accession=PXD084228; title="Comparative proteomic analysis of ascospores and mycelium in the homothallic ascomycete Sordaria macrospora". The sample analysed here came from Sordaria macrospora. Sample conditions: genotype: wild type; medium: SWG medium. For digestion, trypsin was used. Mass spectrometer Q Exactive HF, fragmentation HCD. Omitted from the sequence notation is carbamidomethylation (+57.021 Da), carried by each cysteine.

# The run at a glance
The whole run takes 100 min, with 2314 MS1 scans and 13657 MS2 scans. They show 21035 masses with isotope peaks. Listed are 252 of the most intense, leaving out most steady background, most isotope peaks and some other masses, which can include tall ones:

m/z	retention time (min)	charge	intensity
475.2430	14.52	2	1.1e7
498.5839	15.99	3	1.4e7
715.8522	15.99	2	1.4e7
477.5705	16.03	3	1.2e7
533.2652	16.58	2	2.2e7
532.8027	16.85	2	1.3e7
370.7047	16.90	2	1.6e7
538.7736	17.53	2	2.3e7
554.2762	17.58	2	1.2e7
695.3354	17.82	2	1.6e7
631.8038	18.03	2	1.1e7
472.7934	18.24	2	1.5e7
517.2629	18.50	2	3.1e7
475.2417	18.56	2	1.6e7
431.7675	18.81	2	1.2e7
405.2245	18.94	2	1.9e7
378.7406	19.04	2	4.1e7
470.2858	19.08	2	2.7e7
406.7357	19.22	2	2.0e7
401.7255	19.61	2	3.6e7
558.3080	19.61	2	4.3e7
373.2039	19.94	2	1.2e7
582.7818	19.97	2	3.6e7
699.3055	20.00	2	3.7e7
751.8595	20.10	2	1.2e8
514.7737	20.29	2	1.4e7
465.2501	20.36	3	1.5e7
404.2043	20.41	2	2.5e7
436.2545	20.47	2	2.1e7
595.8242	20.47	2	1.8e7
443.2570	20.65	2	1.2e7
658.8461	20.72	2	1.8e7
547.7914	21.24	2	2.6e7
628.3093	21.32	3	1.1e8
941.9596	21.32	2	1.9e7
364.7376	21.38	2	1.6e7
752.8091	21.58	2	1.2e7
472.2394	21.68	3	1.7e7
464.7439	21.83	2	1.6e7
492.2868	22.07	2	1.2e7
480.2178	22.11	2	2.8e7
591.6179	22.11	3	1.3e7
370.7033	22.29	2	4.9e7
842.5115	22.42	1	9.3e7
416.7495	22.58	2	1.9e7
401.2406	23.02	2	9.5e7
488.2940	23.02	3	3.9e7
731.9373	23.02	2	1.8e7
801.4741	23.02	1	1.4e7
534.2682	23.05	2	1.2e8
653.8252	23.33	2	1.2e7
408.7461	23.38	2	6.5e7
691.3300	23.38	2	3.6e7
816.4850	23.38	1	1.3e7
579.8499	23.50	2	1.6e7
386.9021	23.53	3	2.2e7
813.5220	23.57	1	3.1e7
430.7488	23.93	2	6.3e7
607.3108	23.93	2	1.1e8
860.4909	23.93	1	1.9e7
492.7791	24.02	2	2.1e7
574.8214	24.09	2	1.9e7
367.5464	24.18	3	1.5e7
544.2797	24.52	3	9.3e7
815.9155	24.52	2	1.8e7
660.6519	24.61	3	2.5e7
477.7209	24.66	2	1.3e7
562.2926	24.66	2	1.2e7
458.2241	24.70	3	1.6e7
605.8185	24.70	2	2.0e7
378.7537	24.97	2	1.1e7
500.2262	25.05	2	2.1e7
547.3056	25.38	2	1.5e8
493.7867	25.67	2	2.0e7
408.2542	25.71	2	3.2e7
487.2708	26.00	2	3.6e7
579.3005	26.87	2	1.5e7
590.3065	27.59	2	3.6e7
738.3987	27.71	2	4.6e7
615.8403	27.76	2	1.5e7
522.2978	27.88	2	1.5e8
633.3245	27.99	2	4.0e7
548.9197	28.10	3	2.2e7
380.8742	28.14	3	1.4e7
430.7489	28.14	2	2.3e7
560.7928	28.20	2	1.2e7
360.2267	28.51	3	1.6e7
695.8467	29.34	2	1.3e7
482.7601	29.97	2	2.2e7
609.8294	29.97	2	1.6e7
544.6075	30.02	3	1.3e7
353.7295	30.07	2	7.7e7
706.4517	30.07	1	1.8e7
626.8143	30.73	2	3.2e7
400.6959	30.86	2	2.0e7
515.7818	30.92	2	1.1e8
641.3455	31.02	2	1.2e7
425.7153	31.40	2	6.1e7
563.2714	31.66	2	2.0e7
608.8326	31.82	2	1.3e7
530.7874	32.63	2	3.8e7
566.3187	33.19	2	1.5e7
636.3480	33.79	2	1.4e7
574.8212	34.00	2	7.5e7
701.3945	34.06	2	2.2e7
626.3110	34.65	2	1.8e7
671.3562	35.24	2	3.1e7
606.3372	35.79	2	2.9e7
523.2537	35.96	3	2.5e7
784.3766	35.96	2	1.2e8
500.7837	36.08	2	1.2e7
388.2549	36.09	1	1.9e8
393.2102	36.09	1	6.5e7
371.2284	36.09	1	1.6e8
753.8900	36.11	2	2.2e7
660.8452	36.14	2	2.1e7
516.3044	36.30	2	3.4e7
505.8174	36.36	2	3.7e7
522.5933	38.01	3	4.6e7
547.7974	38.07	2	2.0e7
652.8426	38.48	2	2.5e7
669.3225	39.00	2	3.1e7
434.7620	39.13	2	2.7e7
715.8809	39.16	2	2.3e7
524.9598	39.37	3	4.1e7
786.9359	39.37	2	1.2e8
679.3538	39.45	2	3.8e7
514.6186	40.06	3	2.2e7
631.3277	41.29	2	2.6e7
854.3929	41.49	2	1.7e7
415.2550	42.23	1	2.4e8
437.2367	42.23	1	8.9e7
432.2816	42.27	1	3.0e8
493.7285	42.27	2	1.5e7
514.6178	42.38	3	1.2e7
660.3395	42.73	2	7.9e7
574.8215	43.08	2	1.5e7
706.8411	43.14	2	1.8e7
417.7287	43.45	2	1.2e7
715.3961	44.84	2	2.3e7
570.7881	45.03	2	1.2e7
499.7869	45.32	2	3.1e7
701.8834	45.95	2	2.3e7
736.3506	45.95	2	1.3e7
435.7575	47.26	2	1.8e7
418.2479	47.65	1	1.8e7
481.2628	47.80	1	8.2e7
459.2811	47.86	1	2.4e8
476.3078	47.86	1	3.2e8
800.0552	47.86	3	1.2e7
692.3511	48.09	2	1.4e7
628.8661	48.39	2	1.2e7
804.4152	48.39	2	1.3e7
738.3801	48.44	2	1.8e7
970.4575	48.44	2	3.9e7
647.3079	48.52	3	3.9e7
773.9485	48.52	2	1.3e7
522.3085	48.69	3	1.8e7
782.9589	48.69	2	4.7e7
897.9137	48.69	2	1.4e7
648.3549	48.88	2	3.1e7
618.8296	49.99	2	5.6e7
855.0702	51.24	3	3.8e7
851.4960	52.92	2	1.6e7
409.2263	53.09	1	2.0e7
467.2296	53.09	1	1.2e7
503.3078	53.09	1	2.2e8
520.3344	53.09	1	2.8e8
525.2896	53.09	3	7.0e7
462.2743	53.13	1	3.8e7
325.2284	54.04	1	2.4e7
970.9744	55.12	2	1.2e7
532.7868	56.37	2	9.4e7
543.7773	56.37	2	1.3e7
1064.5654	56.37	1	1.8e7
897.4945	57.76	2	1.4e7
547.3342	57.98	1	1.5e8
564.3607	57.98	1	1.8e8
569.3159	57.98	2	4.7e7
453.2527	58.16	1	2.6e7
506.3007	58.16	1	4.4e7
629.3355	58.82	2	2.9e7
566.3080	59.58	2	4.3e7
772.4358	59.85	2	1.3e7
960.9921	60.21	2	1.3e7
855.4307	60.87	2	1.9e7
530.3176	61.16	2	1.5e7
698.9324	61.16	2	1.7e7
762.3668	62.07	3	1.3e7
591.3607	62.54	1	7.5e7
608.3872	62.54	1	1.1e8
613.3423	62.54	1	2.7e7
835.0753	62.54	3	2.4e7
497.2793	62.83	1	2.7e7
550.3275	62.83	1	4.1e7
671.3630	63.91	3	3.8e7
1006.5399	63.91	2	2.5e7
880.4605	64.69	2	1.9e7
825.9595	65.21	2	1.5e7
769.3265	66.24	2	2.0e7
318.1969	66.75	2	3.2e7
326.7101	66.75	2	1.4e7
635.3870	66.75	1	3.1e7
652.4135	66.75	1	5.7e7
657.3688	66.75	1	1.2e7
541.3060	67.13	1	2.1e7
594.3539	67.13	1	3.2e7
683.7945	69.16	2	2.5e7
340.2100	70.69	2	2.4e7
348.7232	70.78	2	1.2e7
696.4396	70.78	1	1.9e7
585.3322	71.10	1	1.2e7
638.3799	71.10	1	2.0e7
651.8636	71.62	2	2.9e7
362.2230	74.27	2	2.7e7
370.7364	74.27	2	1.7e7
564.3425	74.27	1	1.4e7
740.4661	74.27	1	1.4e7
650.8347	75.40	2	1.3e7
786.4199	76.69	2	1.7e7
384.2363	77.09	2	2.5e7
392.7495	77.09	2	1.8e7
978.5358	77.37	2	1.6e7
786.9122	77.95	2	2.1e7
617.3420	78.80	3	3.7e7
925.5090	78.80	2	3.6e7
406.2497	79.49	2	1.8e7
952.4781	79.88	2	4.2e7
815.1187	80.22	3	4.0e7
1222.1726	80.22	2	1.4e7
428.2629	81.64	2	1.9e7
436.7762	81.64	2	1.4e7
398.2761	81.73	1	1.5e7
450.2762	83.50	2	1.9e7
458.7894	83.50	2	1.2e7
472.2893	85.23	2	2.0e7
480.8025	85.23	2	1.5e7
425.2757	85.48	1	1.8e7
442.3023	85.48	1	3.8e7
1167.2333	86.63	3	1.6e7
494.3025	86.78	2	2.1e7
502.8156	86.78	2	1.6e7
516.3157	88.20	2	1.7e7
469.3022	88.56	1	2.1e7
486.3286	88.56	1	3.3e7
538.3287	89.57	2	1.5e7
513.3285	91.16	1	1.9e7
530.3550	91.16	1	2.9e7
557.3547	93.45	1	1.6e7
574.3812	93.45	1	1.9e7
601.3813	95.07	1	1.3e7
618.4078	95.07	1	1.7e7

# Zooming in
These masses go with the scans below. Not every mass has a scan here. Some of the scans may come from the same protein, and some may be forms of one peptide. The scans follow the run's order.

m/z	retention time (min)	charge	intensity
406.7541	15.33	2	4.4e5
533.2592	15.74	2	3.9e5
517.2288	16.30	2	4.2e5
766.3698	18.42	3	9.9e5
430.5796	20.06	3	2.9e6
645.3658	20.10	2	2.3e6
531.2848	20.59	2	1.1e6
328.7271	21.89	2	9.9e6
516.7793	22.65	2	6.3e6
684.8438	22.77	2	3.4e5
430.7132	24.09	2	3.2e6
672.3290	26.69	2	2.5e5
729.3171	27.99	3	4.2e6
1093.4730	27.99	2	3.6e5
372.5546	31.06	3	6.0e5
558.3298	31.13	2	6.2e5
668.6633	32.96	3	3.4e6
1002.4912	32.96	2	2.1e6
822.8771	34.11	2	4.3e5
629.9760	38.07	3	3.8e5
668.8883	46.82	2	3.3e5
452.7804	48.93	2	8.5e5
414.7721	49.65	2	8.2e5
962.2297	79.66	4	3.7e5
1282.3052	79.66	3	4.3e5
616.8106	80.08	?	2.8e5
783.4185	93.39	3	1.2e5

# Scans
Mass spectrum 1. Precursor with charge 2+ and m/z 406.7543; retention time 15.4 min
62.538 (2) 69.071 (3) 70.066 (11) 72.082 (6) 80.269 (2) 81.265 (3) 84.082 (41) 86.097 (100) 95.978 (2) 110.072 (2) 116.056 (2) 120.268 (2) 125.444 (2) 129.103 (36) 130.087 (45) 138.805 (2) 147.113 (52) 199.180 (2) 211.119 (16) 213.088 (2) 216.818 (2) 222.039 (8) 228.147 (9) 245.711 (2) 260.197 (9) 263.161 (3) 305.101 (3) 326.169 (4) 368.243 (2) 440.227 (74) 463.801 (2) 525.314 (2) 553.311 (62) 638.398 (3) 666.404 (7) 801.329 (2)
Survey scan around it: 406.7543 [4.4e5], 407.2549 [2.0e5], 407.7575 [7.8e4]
Proposed peptide: ARPDLIK
Posterior probability: 90%
Marked peaks:
  86.097 imm L/I
  440.227 b4
  553.311 b5
  147.113 y1
  130.087 y1-NH3
  84.082 imm K-NH3
  129.103 y1-H2O
  211.119 b2-NH3
  70.066 imm P
  228.147 b2
  260.197 y2
  326.169 int PDL
  213.088 int PD
  525.314 a5

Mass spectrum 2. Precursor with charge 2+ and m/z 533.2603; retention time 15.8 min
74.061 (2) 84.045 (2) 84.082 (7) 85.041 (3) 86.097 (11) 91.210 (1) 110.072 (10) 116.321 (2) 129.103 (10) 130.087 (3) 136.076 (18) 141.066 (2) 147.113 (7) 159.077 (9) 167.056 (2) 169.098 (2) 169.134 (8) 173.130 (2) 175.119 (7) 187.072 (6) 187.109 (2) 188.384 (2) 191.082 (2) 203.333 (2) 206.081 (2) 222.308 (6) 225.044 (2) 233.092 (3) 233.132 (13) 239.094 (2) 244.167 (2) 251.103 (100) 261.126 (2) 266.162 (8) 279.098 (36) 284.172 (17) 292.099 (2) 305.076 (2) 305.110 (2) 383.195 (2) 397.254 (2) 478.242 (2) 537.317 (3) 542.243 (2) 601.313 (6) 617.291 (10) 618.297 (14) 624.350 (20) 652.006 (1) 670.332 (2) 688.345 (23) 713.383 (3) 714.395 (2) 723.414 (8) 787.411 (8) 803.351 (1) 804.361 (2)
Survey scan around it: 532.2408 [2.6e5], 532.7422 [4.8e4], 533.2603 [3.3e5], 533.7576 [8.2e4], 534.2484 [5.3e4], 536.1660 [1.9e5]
Proposed peptide: DYVSGM[+15.9949]IHK
Posterior probability: 99%
Marked peaks:
  251.103 a2
  279.098 b2
  688.345 y6
  624.350 y6-CH4SO
  136.076 imm Y
  284.172 y2
  233.132 int M[+15.9949]I-CO
  86.097 imm L/I
  129.103 y1-H2O
  110.072 imm H
  787.411 y7
  266.162 y2-H2O
  723.414 y7-CH4SO
  147.113 y1
  84.082 imm K-NH3
  601.313 y5
  537.317 y5-CH4SO
  130.087 y1-NH3
  261.126 int M[+15.9949]I
  187.109 int VS
  169.098 int VS-H2O
  292.099 int SGM[+15.9949]
  670.332 y6-H2O
  397.254 y3

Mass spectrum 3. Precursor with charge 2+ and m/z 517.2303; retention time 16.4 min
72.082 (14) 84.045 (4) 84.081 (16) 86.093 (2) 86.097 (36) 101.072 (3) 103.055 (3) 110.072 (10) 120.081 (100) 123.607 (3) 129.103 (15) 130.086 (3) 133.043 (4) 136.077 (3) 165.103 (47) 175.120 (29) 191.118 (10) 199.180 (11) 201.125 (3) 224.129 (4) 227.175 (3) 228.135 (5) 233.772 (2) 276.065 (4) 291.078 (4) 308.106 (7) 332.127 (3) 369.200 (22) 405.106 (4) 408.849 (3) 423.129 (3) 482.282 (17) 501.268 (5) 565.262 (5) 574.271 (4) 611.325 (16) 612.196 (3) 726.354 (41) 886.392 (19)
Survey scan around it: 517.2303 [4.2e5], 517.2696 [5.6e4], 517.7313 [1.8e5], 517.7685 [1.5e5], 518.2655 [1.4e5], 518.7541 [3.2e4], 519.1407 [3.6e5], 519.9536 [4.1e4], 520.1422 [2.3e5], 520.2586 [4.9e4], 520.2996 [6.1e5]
Proposed peptide: FCDELGHR
Posterior probability: 99%
Marked peaks:
  120.081 imm F
  726.354 y6
  86.097 imm L/I
  175.120 y1
  369.200 y3
  886.392 y7
  482.282 y4
  611.325 y5
  110.072 imm H
  308.106 b2
  276.065 int CD
  133.043 imm C(cam)
  405.106 int CDE
  84.045 imm E-H2O
  423.129 b3

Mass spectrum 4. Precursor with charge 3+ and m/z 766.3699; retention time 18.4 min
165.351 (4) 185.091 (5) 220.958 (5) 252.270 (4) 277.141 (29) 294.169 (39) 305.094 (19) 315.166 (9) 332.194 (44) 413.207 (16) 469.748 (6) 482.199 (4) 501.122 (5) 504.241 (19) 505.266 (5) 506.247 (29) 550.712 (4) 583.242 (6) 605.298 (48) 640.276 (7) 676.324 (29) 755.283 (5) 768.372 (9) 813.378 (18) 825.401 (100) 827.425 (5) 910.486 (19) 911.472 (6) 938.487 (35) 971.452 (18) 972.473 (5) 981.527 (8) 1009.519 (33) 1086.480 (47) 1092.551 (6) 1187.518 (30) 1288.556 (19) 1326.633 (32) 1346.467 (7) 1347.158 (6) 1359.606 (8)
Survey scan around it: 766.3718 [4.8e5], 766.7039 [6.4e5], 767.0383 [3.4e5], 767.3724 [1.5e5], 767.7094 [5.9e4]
Proposed peptide: HRPDVYGLATTN[+0.9840]GTHATGDGQK
Posterior probability: 99%
Marked peaks:
  825.401 b7
  605.298 y6
  1086.480 y11
  332.194 y3
  294.169 b2
  938.487 b8
  1009.519 b9
  1326.633 b12
  1187.518 y12
  277.141 b2-NH3
  506.247 b4
  676.324 y7
  504.241 y5
  910.486 a8
  1288.556 y13
  813.378 y8
  971.452 y10
  413.207 b7²⁺
  768.372 b6
  315.166 y3-NH3
  1359.606 y14
  981.527 a9
  1092.551 b10-H2O
  469.748 b8²⁺
  505.266 b9²⁺

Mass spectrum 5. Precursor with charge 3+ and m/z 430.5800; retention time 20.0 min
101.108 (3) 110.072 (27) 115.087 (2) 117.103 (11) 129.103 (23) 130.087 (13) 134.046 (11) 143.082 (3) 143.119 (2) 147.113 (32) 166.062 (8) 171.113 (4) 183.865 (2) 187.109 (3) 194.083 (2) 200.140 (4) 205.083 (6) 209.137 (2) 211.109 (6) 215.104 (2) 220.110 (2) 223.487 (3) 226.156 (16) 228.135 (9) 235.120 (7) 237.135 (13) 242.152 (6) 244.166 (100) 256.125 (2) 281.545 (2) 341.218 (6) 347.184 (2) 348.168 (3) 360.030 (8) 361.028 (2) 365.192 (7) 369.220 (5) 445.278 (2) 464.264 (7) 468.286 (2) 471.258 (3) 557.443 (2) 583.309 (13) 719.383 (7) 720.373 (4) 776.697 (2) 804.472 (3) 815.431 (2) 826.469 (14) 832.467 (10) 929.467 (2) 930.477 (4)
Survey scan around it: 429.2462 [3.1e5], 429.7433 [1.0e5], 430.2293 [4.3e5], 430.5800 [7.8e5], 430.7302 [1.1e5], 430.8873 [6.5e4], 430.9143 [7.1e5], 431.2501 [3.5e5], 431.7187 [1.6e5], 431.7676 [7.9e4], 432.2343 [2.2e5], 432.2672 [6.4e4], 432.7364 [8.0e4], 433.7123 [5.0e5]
Proposed peptide: VQVHPTGLVDPK
Posterior probability: 95%
Marked peaks:
  244.166 y2
  147.113 y1
  110.072 imm H
  129.103 y1-H2O
  226.156 y2-H2O
  826.469 y8
  237.135 int VH
  583.309 int PTGLVD
  130.087 y1-NH3
  832.467 b8
  228.135 b2
  719.383 b7
  235.120 int HP
  365.192 int QVH
  464.264 b4
  211.109 b2-NH3
  171.113 int GL
  200.140 a2
  101.108 imm K
  187.109 int VD-CO
  804.472 a8
  215.104 int VD
  468.286 int PTGLV
  143.119 int GL-CO

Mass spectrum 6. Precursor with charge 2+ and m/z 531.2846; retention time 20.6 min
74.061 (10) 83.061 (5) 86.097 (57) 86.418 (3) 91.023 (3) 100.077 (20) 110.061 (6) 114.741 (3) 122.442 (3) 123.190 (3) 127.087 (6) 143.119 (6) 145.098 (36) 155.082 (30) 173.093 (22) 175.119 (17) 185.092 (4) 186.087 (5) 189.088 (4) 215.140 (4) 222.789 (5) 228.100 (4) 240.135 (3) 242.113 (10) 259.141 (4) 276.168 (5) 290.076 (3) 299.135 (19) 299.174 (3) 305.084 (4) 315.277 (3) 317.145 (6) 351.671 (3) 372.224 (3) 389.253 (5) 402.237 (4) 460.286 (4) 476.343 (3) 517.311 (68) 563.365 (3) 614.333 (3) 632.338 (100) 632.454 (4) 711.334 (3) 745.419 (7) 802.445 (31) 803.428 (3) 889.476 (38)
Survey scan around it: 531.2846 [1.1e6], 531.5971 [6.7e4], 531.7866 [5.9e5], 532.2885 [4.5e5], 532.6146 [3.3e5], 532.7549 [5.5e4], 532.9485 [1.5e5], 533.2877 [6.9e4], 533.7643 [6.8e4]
Proposed peptide: ATSGIN[+0.9840]GALTR
Posterior probability: 99%
Marked peaks:
  632.338 y6
  517.311 y5
  86.097 imm L/I
  889.476 y9
  145.098 a2
  802.445 y8
  155.082 b2-H2O
  173.093 b2
  299.135 b4-H2O
  175.119 y1
  242.113 b3-H2O
  74.061 imm T
  745.419 y7
  317.145 b4
  389.253 y3
  276.168 y2
  189.088 int TS
  215.140 int LT
  259.141 y2-NH3
  460.286 y4
  372.224 y3-NH3
  614.333 y6-H2O

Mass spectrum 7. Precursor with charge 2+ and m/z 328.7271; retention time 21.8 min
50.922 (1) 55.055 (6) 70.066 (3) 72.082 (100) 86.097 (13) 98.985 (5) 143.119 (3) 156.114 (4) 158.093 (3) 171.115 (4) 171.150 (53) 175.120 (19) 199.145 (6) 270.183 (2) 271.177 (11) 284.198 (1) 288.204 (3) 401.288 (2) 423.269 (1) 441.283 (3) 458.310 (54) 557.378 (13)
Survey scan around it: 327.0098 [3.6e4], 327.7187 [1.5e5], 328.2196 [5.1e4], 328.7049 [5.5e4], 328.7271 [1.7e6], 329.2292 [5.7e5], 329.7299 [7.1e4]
Proposed peptide: none found

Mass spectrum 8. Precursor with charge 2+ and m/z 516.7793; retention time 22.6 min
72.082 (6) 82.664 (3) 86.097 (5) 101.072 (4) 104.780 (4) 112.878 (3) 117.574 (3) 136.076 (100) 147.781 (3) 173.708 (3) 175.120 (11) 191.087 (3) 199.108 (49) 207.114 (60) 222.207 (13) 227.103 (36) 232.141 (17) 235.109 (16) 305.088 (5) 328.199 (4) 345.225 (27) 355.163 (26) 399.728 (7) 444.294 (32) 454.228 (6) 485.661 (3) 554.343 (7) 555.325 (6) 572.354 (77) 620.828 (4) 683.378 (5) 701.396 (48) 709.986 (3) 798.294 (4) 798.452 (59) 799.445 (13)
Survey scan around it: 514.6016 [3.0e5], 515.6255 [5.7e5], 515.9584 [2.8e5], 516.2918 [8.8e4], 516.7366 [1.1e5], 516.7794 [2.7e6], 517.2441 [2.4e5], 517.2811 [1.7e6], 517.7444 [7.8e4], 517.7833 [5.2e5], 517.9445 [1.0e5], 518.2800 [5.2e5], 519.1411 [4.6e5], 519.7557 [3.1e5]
Proposed peptide: YAPEQVIGR
Posterior probability: 99%
Marked peaks:
  136.076 imm Y
  572.354 y5
  207.114 a2
  798.452 y7
  199.108 int PE-CO
  701.396 y6
  227.103 int PE
  444.294 y4
  345.225 y3
  355.163 int PEQ
  232.141 y2
  235.109 b2
  175.120 y1
  399.728 y7²⁺
  72.082 imm V
  555.325 y5-NH3
  454.228 int PEQV
  86.097 imm L/I
  101.072 imm Q
  328.199 y3-NH3

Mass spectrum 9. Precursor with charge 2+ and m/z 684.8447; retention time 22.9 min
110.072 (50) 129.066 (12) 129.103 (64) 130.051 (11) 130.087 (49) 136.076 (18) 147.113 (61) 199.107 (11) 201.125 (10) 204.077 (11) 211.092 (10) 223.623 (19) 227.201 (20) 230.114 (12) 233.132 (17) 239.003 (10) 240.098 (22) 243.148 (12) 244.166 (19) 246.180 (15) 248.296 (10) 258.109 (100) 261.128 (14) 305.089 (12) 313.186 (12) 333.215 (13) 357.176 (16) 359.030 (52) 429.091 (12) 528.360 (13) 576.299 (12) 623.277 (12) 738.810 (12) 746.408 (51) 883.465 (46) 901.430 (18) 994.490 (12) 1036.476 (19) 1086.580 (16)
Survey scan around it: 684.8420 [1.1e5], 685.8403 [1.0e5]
Proposed peptide: [+27.9949]-TQVEHGIQDSVK
Posterior probability: 90%
Marked peaks:
  258.109 b2
  129.103 y1-H2O
  147.113 y1
  746.408 y7
  110.072 imm H
  130.087 y1-NH3
  883.465 y8
  240.098 b2-H2O
  1036.476 b9
  357.176 b3
  246.180 y2
  333.215 y3
  994.490 y9-H2O
  623.277 b5
  576.299 y5
  230.114 a2
  130.051 b1

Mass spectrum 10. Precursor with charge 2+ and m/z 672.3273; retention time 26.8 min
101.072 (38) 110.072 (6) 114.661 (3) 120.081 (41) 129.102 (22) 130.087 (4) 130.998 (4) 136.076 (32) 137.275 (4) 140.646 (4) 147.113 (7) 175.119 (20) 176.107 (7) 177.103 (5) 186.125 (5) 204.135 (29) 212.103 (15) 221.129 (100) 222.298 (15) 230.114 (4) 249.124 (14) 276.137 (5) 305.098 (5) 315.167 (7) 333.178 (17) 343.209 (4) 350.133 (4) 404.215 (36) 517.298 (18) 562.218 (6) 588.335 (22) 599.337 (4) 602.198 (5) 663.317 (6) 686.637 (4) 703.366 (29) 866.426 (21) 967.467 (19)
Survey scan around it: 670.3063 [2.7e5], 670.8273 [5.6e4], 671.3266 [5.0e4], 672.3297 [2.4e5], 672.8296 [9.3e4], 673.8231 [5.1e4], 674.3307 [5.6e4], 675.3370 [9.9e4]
Proposed peptide: TFQTYN[+0.9840]AIAEGK
Posterior probability: 99%
Marked peaks:
  221.129 a2
  120.081 imm F
  101.072 imm Q
  404.215 y4
  136.076 imm Y
  703.366 y7
  204.135 y2
  588.335 y6
  129.102 y1-H2O
  866.426 y8
  967.467 y9
  517.298 y5
  333.178 y3
  212.103 int QT-H2O
  249.124 b2
  315.167 y3-H2O
  147.113 y1
  663.317 p-H2O²⁺
  186.125 y2-H2O
  276.137 int FQ
  130.087 y1-NH3
  230.114 int QT
  350.133 int YN[+0.9840]A

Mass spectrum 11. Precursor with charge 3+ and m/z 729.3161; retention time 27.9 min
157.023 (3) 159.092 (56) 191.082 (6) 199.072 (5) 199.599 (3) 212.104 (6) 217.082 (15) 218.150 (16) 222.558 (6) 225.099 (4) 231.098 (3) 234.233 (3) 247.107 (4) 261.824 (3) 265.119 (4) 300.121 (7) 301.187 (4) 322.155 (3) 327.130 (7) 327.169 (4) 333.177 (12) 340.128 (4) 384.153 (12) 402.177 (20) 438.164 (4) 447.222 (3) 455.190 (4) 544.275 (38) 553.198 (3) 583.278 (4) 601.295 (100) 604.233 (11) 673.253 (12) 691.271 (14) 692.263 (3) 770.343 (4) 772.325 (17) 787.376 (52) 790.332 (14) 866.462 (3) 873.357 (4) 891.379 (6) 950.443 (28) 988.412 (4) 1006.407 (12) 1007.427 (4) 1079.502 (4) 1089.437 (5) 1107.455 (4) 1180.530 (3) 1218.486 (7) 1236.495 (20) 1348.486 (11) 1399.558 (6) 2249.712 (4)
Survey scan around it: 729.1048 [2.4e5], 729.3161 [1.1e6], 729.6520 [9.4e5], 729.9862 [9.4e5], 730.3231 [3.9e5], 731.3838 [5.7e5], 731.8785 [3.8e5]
Proposed peptide: TYHSDSVTDTEYWGPNDAK
Posterior probability: 99%
Marked peaks:
  601.295 y6
  159.092 imm W
  787.376 y7
  544.275 y5
  950.443 y8
  1236.495 b11
  402.177 b3
  772.325 b7-H2O
  218.150 y2
  217.082 int TD
  691.271 b6
  790.332 b7
  1006.407 b9
  384.153 int GPND
  673.253 b6-H2O
  333.177 y3
  604.233 b5
  327.130 int PND
  1218.486 b11-H2O
  212.104 int PN
  891.379 b8
  1399.558 b12
  1089.437 b10-H2O
  199.072 int TD-H2O
  225.099 int HS
  988.412 b9-H2O
  873.357 b8-H2O
  583.278 y6-H2O
  770.343 y7-NH3
  265.119 b2
  1107.455 b10
  247.107 b2-H2O
  340.128 int HSD
  231.098 int TE
  1180.530 y10
  447.222 y4

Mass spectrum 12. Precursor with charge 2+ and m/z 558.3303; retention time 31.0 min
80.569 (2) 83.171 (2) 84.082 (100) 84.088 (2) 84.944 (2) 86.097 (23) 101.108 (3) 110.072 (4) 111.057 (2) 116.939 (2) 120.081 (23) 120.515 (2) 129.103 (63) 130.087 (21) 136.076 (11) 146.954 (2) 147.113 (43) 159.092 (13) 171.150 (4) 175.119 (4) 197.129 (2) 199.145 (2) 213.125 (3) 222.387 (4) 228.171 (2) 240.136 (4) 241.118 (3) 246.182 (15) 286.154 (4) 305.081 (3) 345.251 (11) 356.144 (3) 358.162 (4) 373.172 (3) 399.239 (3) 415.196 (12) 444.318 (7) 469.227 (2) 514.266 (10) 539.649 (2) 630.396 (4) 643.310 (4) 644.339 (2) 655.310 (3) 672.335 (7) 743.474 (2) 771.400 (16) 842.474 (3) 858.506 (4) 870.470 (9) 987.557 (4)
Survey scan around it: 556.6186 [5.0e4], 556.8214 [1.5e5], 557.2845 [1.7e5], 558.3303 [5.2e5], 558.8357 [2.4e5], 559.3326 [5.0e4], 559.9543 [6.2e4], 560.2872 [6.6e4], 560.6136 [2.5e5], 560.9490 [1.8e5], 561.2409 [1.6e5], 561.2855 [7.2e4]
Proposed peptide: KEDLWVVVK
Posterior probability: 99%
Marked peaks:
  84.082 imm K-NH3
  129.103 y1-H2O
  147.113 y1
  86.097 imm L/I
  130.087 y1-NH3
  771.400 b6
  246.182 y2
  159.092 imm W
  415.196 int DLW
  345.251 y3
  514.266 int DLWV
  870.470 b7
  672.335 b5
  444.318 y4
  358.162 int EDL
  858.506 y7
  987.557 y8
  240.136 b2-H2O
  286.154 int WV
  171.150 int VV-CO
  630.396 y5
  373.172 b3
  842.474 a7
  101.108 a1
  241.118 b2-NH3
  356.144 b3-NH3
  655.310 b5-NH3
  399.239 int LWV
  469.227 b4-NH3
  199.145 int VV
  743.474 y6
  228.171 y2-H2O
  644.339 a5

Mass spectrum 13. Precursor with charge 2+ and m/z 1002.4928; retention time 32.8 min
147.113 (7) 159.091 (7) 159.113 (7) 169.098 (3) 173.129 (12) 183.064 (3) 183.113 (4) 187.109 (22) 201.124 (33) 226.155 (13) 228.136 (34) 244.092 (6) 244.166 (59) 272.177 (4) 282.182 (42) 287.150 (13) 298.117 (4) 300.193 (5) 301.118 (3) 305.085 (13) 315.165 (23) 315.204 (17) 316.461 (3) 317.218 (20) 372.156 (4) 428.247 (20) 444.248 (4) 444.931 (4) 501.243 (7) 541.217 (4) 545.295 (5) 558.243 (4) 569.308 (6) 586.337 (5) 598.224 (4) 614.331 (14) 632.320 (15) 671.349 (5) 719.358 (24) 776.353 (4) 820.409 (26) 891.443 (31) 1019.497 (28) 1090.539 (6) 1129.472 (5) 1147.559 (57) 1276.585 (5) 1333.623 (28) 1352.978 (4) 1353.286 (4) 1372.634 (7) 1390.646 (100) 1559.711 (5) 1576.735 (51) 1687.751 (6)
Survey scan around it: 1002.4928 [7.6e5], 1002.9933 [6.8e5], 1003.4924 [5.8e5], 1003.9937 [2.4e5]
Proposed peptide: ISVQWGGEGAQATSSTEAPK
Posterior probability: 99%
Marked peaks:
  1390.646 y15
  244.166 y2
  1147.559 y12
  1576.735 y16
  282.182 b3-H2O
  228.136 int VQ
  201.124 b2
  891.443 y9
  1333.623 y14
  1019.497 y10
  820.409 y8
  719.358 y7
  315.165 int SVQ
  187.109 int SV
  428.247 b4
  315.204 y3
  632.320 y6
  614.331 b5
  226.155 y2-H2O
  173.129 a2
  159.091 imm W
  159.113 int SV-CO
  501.243 y10-H2O²⁺
  147.113 y1
  1372.634 b14
  1090.539 y11
  1687.751 y17-NH3
  244.092 int GGE
  1276.585 y13
  1559.711 y16-NH3
  586.337 a5
  671.349 b6
  545.295 y5
  300.193 b3
  183.113 b2-H2O
  444.248 y4
  169.098 int AP

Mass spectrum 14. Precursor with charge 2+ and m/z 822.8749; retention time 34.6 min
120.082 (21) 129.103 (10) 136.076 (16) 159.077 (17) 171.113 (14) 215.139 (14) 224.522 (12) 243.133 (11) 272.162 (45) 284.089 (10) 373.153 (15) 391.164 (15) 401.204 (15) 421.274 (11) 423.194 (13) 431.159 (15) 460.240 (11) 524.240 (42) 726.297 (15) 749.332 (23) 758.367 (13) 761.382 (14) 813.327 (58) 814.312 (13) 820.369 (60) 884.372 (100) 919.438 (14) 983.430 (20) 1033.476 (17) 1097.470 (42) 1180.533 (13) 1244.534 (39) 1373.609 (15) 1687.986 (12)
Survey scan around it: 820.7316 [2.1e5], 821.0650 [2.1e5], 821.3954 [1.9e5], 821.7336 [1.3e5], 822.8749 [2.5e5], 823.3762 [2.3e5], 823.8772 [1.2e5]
Proposed peptide: TGIEFNVASSDTM[+15.9949]EK
Posterior probability: 99%
Marked peaks:
  884.372 y8
  820.369 y8-CH4SO
  813.327 y7
  272.162 b3
  1097.470 y10
  524.240 y4
  1244.534 y11
  749.332 y7-CH4SO
  120.082 imm F
  983.430 y9
  1033.476 y10-CH4SO
  159.077 b2
  401.204 b4
  1373.609 y12
  391.164 int EFN
  373.153 int EFN-H2O
  726.297 y6
  919.438 b9
  761.382 b7
  215.139 int IE-CO
  171.113 int GI
  423.194 y3
  460.240 y4-CH4SO
  243.133 int IE
  129.103 y1-H2O

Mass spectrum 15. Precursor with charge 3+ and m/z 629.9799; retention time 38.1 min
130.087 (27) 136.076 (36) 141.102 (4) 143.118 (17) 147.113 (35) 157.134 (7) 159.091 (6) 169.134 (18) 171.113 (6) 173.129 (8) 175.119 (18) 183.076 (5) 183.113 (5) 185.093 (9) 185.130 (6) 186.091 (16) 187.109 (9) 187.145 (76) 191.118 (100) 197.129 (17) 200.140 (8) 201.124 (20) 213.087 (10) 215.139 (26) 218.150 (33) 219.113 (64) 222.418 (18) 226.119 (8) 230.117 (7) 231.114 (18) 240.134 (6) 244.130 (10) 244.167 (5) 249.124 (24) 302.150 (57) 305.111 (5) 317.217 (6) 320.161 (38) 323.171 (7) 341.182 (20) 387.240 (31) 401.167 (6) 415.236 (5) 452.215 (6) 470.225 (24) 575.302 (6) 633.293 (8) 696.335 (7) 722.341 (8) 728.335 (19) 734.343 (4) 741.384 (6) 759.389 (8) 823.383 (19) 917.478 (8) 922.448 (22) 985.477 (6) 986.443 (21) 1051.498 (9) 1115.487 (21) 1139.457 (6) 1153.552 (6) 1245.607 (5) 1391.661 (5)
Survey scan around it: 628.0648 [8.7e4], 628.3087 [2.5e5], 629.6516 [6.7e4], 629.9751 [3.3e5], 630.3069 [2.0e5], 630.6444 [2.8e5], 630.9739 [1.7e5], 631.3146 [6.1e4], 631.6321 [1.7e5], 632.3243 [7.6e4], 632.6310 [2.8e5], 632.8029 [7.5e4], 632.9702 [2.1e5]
Proposed peptide: AFTIPDKEYTM[+15.9949]EEVAK
Posterior probability: 90%
Marked peaks:
  191.118 a2
  187.145 int TI-CO
  219.113 b2
  302.150 b3-H2O
  320.161 b3
  136.076 imm Y
  147.113 y1
  218.150 y2
  130.087 y1-NH3
  215.139 int TI
  470.225 int PDKE
  249.124 int FT
  922.448 y8-CH4SO
  986.443 y8
  1115.487 y9
  341.182 int PDK
  201.124 y2-NH3
  823.383 y7
  728.335 y12²⁺
  231.114 int FT-H2O
  143.118 int VA-CO
  197.129 int TI-H2O
  213.087 int PD
  244.130 int DK
  185.093 int PD-CO
  1051.498 y9-CH4SO
  759.389 y7-CH4SO
  200.140 y2-H2O
  722.341 y6
  696.335 y12-CH4SO²⁺
  171.113 int VA
  317.217 y3
  575.302 y5
  1391.661 y12-CH4SO
  415.236 b4-H2O

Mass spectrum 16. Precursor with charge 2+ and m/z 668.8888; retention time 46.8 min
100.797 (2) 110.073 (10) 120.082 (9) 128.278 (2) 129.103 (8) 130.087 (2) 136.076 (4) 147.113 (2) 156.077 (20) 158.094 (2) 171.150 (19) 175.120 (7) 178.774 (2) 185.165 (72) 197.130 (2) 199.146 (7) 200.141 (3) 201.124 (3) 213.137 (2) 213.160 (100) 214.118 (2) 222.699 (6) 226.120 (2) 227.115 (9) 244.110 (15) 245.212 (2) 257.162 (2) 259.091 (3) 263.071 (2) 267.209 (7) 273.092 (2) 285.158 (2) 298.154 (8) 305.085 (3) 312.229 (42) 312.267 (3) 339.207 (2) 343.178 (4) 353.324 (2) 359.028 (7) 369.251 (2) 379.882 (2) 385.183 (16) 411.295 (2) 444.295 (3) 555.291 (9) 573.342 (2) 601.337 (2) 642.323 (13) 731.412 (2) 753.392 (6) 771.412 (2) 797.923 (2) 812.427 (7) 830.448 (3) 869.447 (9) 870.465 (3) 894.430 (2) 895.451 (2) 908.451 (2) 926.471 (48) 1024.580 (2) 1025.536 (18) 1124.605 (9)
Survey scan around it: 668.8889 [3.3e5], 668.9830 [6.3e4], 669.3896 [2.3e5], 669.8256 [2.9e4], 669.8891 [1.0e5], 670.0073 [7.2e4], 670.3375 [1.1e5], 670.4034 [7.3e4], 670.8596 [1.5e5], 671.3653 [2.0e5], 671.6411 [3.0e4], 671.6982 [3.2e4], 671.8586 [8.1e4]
Proposed peptide: VIVVGGGLSGLSAAH
Posterior probability: 99%
Marked peaks:
  213.160 b2
  185.165 a2
  926.471 y11
  312.229 b3
  156.077 y1
  171.150 int VV-CO
  1025.536 y12
  385.183 y4
  642.323 y7
  110.073 imm H
  1124.605 y13
  227.115 y2
  555.291 y6
  869.447 y10
  298.154 y3
  812.427 y9
  199.146 int VV
  201.124 int LS
  369.251 int IVVG
  411.295 b4
  908.451 y11-H2O
  214.118 int VGG
  285.158 int GGGL

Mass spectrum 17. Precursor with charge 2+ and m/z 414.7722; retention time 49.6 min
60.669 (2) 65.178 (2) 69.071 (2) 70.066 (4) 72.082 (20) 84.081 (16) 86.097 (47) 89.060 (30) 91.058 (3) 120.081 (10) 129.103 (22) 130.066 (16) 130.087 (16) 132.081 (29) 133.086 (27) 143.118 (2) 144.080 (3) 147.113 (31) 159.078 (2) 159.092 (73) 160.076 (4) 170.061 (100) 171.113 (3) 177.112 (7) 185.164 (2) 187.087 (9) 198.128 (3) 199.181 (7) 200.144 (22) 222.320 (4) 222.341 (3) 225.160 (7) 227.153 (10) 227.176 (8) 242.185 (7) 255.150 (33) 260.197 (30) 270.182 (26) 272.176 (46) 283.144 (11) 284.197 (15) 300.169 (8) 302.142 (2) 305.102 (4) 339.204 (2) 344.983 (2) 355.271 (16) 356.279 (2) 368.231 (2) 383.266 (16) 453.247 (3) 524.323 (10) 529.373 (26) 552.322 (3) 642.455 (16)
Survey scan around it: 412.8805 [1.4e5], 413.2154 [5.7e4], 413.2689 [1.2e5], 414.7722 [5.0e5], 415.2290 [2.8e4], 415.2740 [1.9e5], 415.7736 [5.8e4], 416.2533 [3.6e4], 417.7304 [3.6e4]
Proposed peptide: WLIGVIK
Posterior probability: 95%
Marked peaks:
  159.092 imm W
  86.097 imm L/I
  272.176 a2
  147.113 y1
  260.197 y2
  270.182 int IGV
  529.373 y5
  129.103 y1-H2O
  72.082 imm V
  84.081 imm K-NH3
  642.455 y6
  130.087 y1-NH3
  383.266 int LIGV
  284.197 int LIG
  300.169 b2
  242.185 y2-H2O

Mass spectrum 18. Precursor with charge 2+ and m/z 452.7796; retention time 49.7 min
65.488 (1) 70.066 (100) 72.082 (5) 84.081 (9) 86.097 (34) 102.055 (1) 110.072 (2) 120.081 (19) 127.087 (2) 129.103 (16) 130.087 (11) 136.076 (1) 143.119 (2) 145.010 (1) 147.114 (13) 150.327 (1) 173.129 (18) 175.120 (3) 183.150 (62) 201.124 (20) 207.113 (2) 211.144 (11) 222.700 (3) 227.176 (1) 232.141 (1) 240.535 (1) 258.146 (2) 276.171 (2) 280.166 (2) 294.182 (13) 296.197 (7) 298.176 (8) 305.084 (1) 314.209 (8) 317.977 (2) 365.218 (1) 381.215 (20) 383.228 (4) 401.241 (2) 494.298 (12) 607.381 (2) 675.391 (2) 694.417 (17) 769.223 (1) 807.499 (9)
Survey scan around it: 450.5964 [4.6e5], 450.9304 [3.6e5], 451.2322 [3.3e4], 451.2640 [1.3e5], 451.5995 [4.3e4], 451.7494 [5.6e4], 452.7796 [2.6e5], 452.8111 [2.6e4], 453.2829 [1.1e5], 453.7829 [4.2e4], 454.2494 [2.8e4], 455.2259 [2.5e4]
Proposed peptide: PLSILSFK
Posterior probability: 90%
Marked peaks:
  70.066 imm P
  183.150 a2
  86.097 imm L/I
  201.124 int LS
  381.215 y3
  120.081 imm F
  173.129 int LS-CO
  694.417 y6
  129.103 y1-H2O
  147.114 y1
  294.182 y2
  494.298 y4
  211.144 b2
  130.087 y1-NH3
  84.081 imm K-NH3
  807.499 y7
  298.176 b3
  314.209 int LSI
  296.197 int LSI-H2O
  276.171 y2-H2O
  607.381 y5
  401.241 int SILS
  280.166 b3-H2O
  227.176 int IL

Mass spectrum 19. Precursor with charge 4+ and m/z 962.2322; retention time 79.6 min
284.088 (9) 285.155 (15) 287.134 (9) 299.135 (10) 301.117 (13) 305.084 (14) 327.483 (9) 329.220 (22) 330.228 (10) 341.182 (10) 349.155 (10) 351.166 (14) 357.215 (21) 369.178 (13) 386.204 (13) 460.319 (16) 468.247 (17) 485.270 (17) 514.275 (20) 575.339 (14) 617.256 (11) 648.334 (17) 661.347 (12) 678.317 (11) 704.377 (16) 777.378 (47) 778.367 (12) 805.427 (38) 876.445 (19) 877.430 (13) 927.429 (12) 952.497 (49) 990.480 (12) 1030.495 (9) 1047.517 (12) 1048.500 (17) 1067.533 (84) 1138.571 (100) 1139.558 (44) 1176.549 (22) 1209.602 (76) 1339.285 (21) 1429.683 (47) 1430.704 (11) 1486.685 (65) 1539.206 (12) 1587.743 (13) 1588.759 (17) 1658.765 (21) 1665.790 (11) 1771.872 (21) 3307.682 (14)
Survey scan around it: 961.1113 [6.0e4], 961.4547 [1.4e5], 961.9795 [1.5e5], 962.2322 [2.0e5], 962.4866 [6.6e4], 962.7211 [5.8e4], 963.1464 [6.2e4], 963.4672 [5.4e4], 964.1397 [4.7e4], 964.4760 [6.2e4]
Proposed peptide: VTGVQYEVNGESQTLDGPVVLATGGYAADFTEDSLLK as its M+2 isotope
Posterior probability: 95%
Marked peaks:
  1138.571 y10
  1067.533 y9
  1209.602 y11
  1486.685 y14
  952.497 y8
  1429.683 y13
  777.378 b7
  805.427 y7
  329.220 a4
  1176.549 b11
  357.215 b4
  1658.765 y16
  1771.872 y17
  876.445 b8
  468.247 b5-NH3
  648.334 b6
  485.270 b5
  1588.759 b15-NH3
  460.319 y4
  704.377 y6
  285.155 int GVQ
  575.339 y5
  369.178 int DGPV
  386.204 int TGVQ
  1587.743 y15
  877.430 y17-H2O²⁺
  1047.517 b10
  990.480 b9
  678.317 y12-NH3²⁺
  1030.495 b10-NH3
  287.134 int ATGG

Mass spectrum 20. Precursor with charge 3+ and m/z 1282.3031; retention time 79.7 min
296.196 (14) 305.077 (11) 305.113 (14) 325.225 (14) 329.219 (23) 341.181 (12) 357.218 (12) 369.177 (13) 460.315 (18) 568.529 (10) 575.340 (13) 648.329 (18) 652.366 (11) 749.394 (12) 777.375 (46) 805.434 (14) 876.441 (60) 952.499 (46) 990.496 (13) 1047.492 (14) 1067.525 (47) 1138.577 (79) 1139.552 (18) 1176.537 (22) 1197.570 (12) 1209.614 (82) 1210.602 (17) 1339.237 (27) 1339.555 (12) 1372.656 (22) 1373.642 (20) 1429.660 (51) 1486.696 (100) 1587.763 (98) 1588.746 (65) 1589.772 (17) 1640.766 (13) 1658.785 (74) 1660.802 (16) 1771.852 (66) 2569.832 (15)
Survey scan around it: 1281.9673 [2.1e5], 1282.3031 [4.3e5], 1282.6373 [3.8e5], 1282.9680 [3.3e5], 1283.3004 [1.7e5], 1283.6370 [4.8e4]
Proposed peptide: VTGVQYEVNGESQTLDGPVVLATGGYAADFTEDSLLK as its M+1 isotope
Posterior probability: 95%
Marked peaks:
  1486.696 y14
  1587.763 y15
  1209.614 y11
  1138.577 y10
  1658.785 y16
  1771.852 y17
  1588.746 b15-NH3
  876.441 b8
  1429.660 y13
  1067.525 y9
  777.375 b7
  952.499 y8
  329.219 a4
  1176.537 b11
  1372.656 y12
  1373.642 b13-H2O
  648.329 b6
  460.315 y4
  1589.772 y31-H2O²⁺
  805.434 y7
  296.196 int PVV
  1047.492 b10
  369.177 int DGPV
  1640.766 y16-H2O
  575.340 y5
  990.496 b9
  357.218 b4

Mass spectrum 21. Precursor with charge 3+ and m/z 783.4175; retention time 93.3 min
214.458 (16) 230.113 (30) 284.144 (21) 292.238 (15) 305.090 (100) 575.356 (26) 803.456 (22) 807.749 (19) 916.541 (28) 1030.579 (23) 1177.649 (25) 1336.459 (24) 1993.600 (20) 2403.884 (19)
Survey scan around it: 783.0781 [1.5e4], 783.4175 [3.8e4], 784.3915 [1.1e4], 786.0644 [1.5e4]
Proposed peptide: SAAAVEWLQDVFNLDLTLVSR as its M+1 isotope
Posterior probability: 90%
Marked peaks:
  230.113 b3
  916.541 y8
  575.356 y5
  1177.649 y10
  1030.579 y9
  803.456 y7

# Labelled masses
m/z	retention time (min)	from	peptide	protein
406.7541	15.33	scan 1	ARPDLIK	fumarate reductase (NADH) (A0A8S8ZKZ3)
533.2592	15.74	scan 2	DYVSGM[+15.9949]IHK	fumarate reductase (NADH) (A0A8S8ZKZ3)
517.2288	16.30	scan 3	FCDELGHR	fumarate reductase (NADH) (A0A8S8ZKZ3)
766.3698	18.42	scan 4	HRPDVYGLATTN[+0.9840]GTHATGDGQK	fumarate reductase (NADH) (A0A8S8ZKZ3)
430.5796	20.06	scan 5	VQVHPTGLVDPK	fumarate reductase (NADH) (A0A8S8ZKZ3)
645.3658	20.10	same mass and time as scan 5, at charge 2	VQVHPTGLVDPK	fumarate reductase (NADH) (A0A8S8ZKZ3)
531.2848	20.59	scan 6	ATSGIN[+0.9840]GALTR	fumarate reductase (NADH) (A0A8S8ZKZ3)
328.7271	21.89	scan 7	unlabelled	-
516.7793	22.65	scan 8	YAPEQVIGR	fumarate reductase (NADH) (A0A8S8ZKZ3)
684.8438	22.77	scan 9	[+27.9949]-TQVEHGIQDSVK	fumarate reductase (NADH) (A0A8S8ZKZ3)
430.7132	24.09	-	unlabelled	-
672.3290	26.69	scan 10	TFQTYN[+0.9840]AIAEGK	fumarate reductase (NADH) (A0A8S8ZKZ3)
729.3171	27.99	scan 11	TYHSDSVTDTEYWGPNDAK	Methyltransferase (A0A8S8ZEK7)
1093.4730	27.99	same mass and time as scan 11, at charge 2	TYHSDSVTDTEYWGPNDAK	Methyltransferase (A0A8S8ZEK7)
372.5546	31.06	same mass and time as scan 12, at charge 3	KEDLWVVVK	fumarate reductase (NADH) (A0A8S8ZKZ3)
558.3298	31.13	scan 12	KEDLWVVVK	fumarate reductase (NADH) (A0A8S8ZKZ3)
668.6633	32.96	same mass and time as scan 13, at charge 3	ISVQWGGEGAQATSSTEAPK	fumarate reductase (NADH) (A0A8S8ZKZ3)
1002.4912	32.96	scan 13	ISVQWGGEGAQATSSTEAPK	fumarate reductase (NADH) (A0A8S8ZKZ3)
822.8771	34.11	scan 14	TGIEFNVASSDTM[+15.9949]EK	Methyltransferase (A0A8S8ZEK7)
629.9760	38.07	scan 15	AFTIPDKEYTM[+15.9949]EEVAK	fumarate reductase (NADH) (A0A8S8ZKZ3)
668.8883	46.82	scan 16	VIVVGGGLSGLSAAH	fumarate reductase (NADH) (A0A8S8ZKZ3)
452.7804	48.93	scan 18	PLSILSFK	-
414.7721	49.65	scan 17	WLIGVIK	Methyltransferase (A0A8S8ZEK7)
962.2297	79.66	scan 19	VTGVQYEVNGESQTLDGPVVLATGGYAADFTEDSLLK as its M+2 isotope	fumarate reductase (NADH) (A0A8S8ZKZ3)
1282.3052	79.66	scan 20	VTGVQYEVNGESQTLDGPVVLATGGYAADFTEDSLLK as its M+1 isotope	fumarate reductase (NADH) (A0A8S8ZKZ3)
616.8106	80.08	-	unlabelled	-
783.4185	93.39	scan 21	SAAAVEWLQDVFNLDLTLVSR as its M+1 isotope	fumarate reductase (NADH) (A0A8S8ZKZ3)

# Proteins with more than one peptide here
- Scans 1, 2, 3, 4, 5, 6, 8, 9, 10, 12, 13, 15, 16, 19, 20 and 21: 15 peptides of fumarate reductase (NADH) (SMACR_05782, A0A8S8ZKZ3). These scans cover residues 5-19, 44-66, 80-86, 92-112, 171-207, 209-230, 245-256, 285-301, 357-368, 492-511, 526-541, 545-553 and 597-605 of its 615 residues.
- Scans 11, 14 and 17: 3 peptides of Methyltransferase (SMACR_09737, A0A8S8ZEK7). These scans cover residues 109-127, 225-231 and 286-300 of its 395 residues.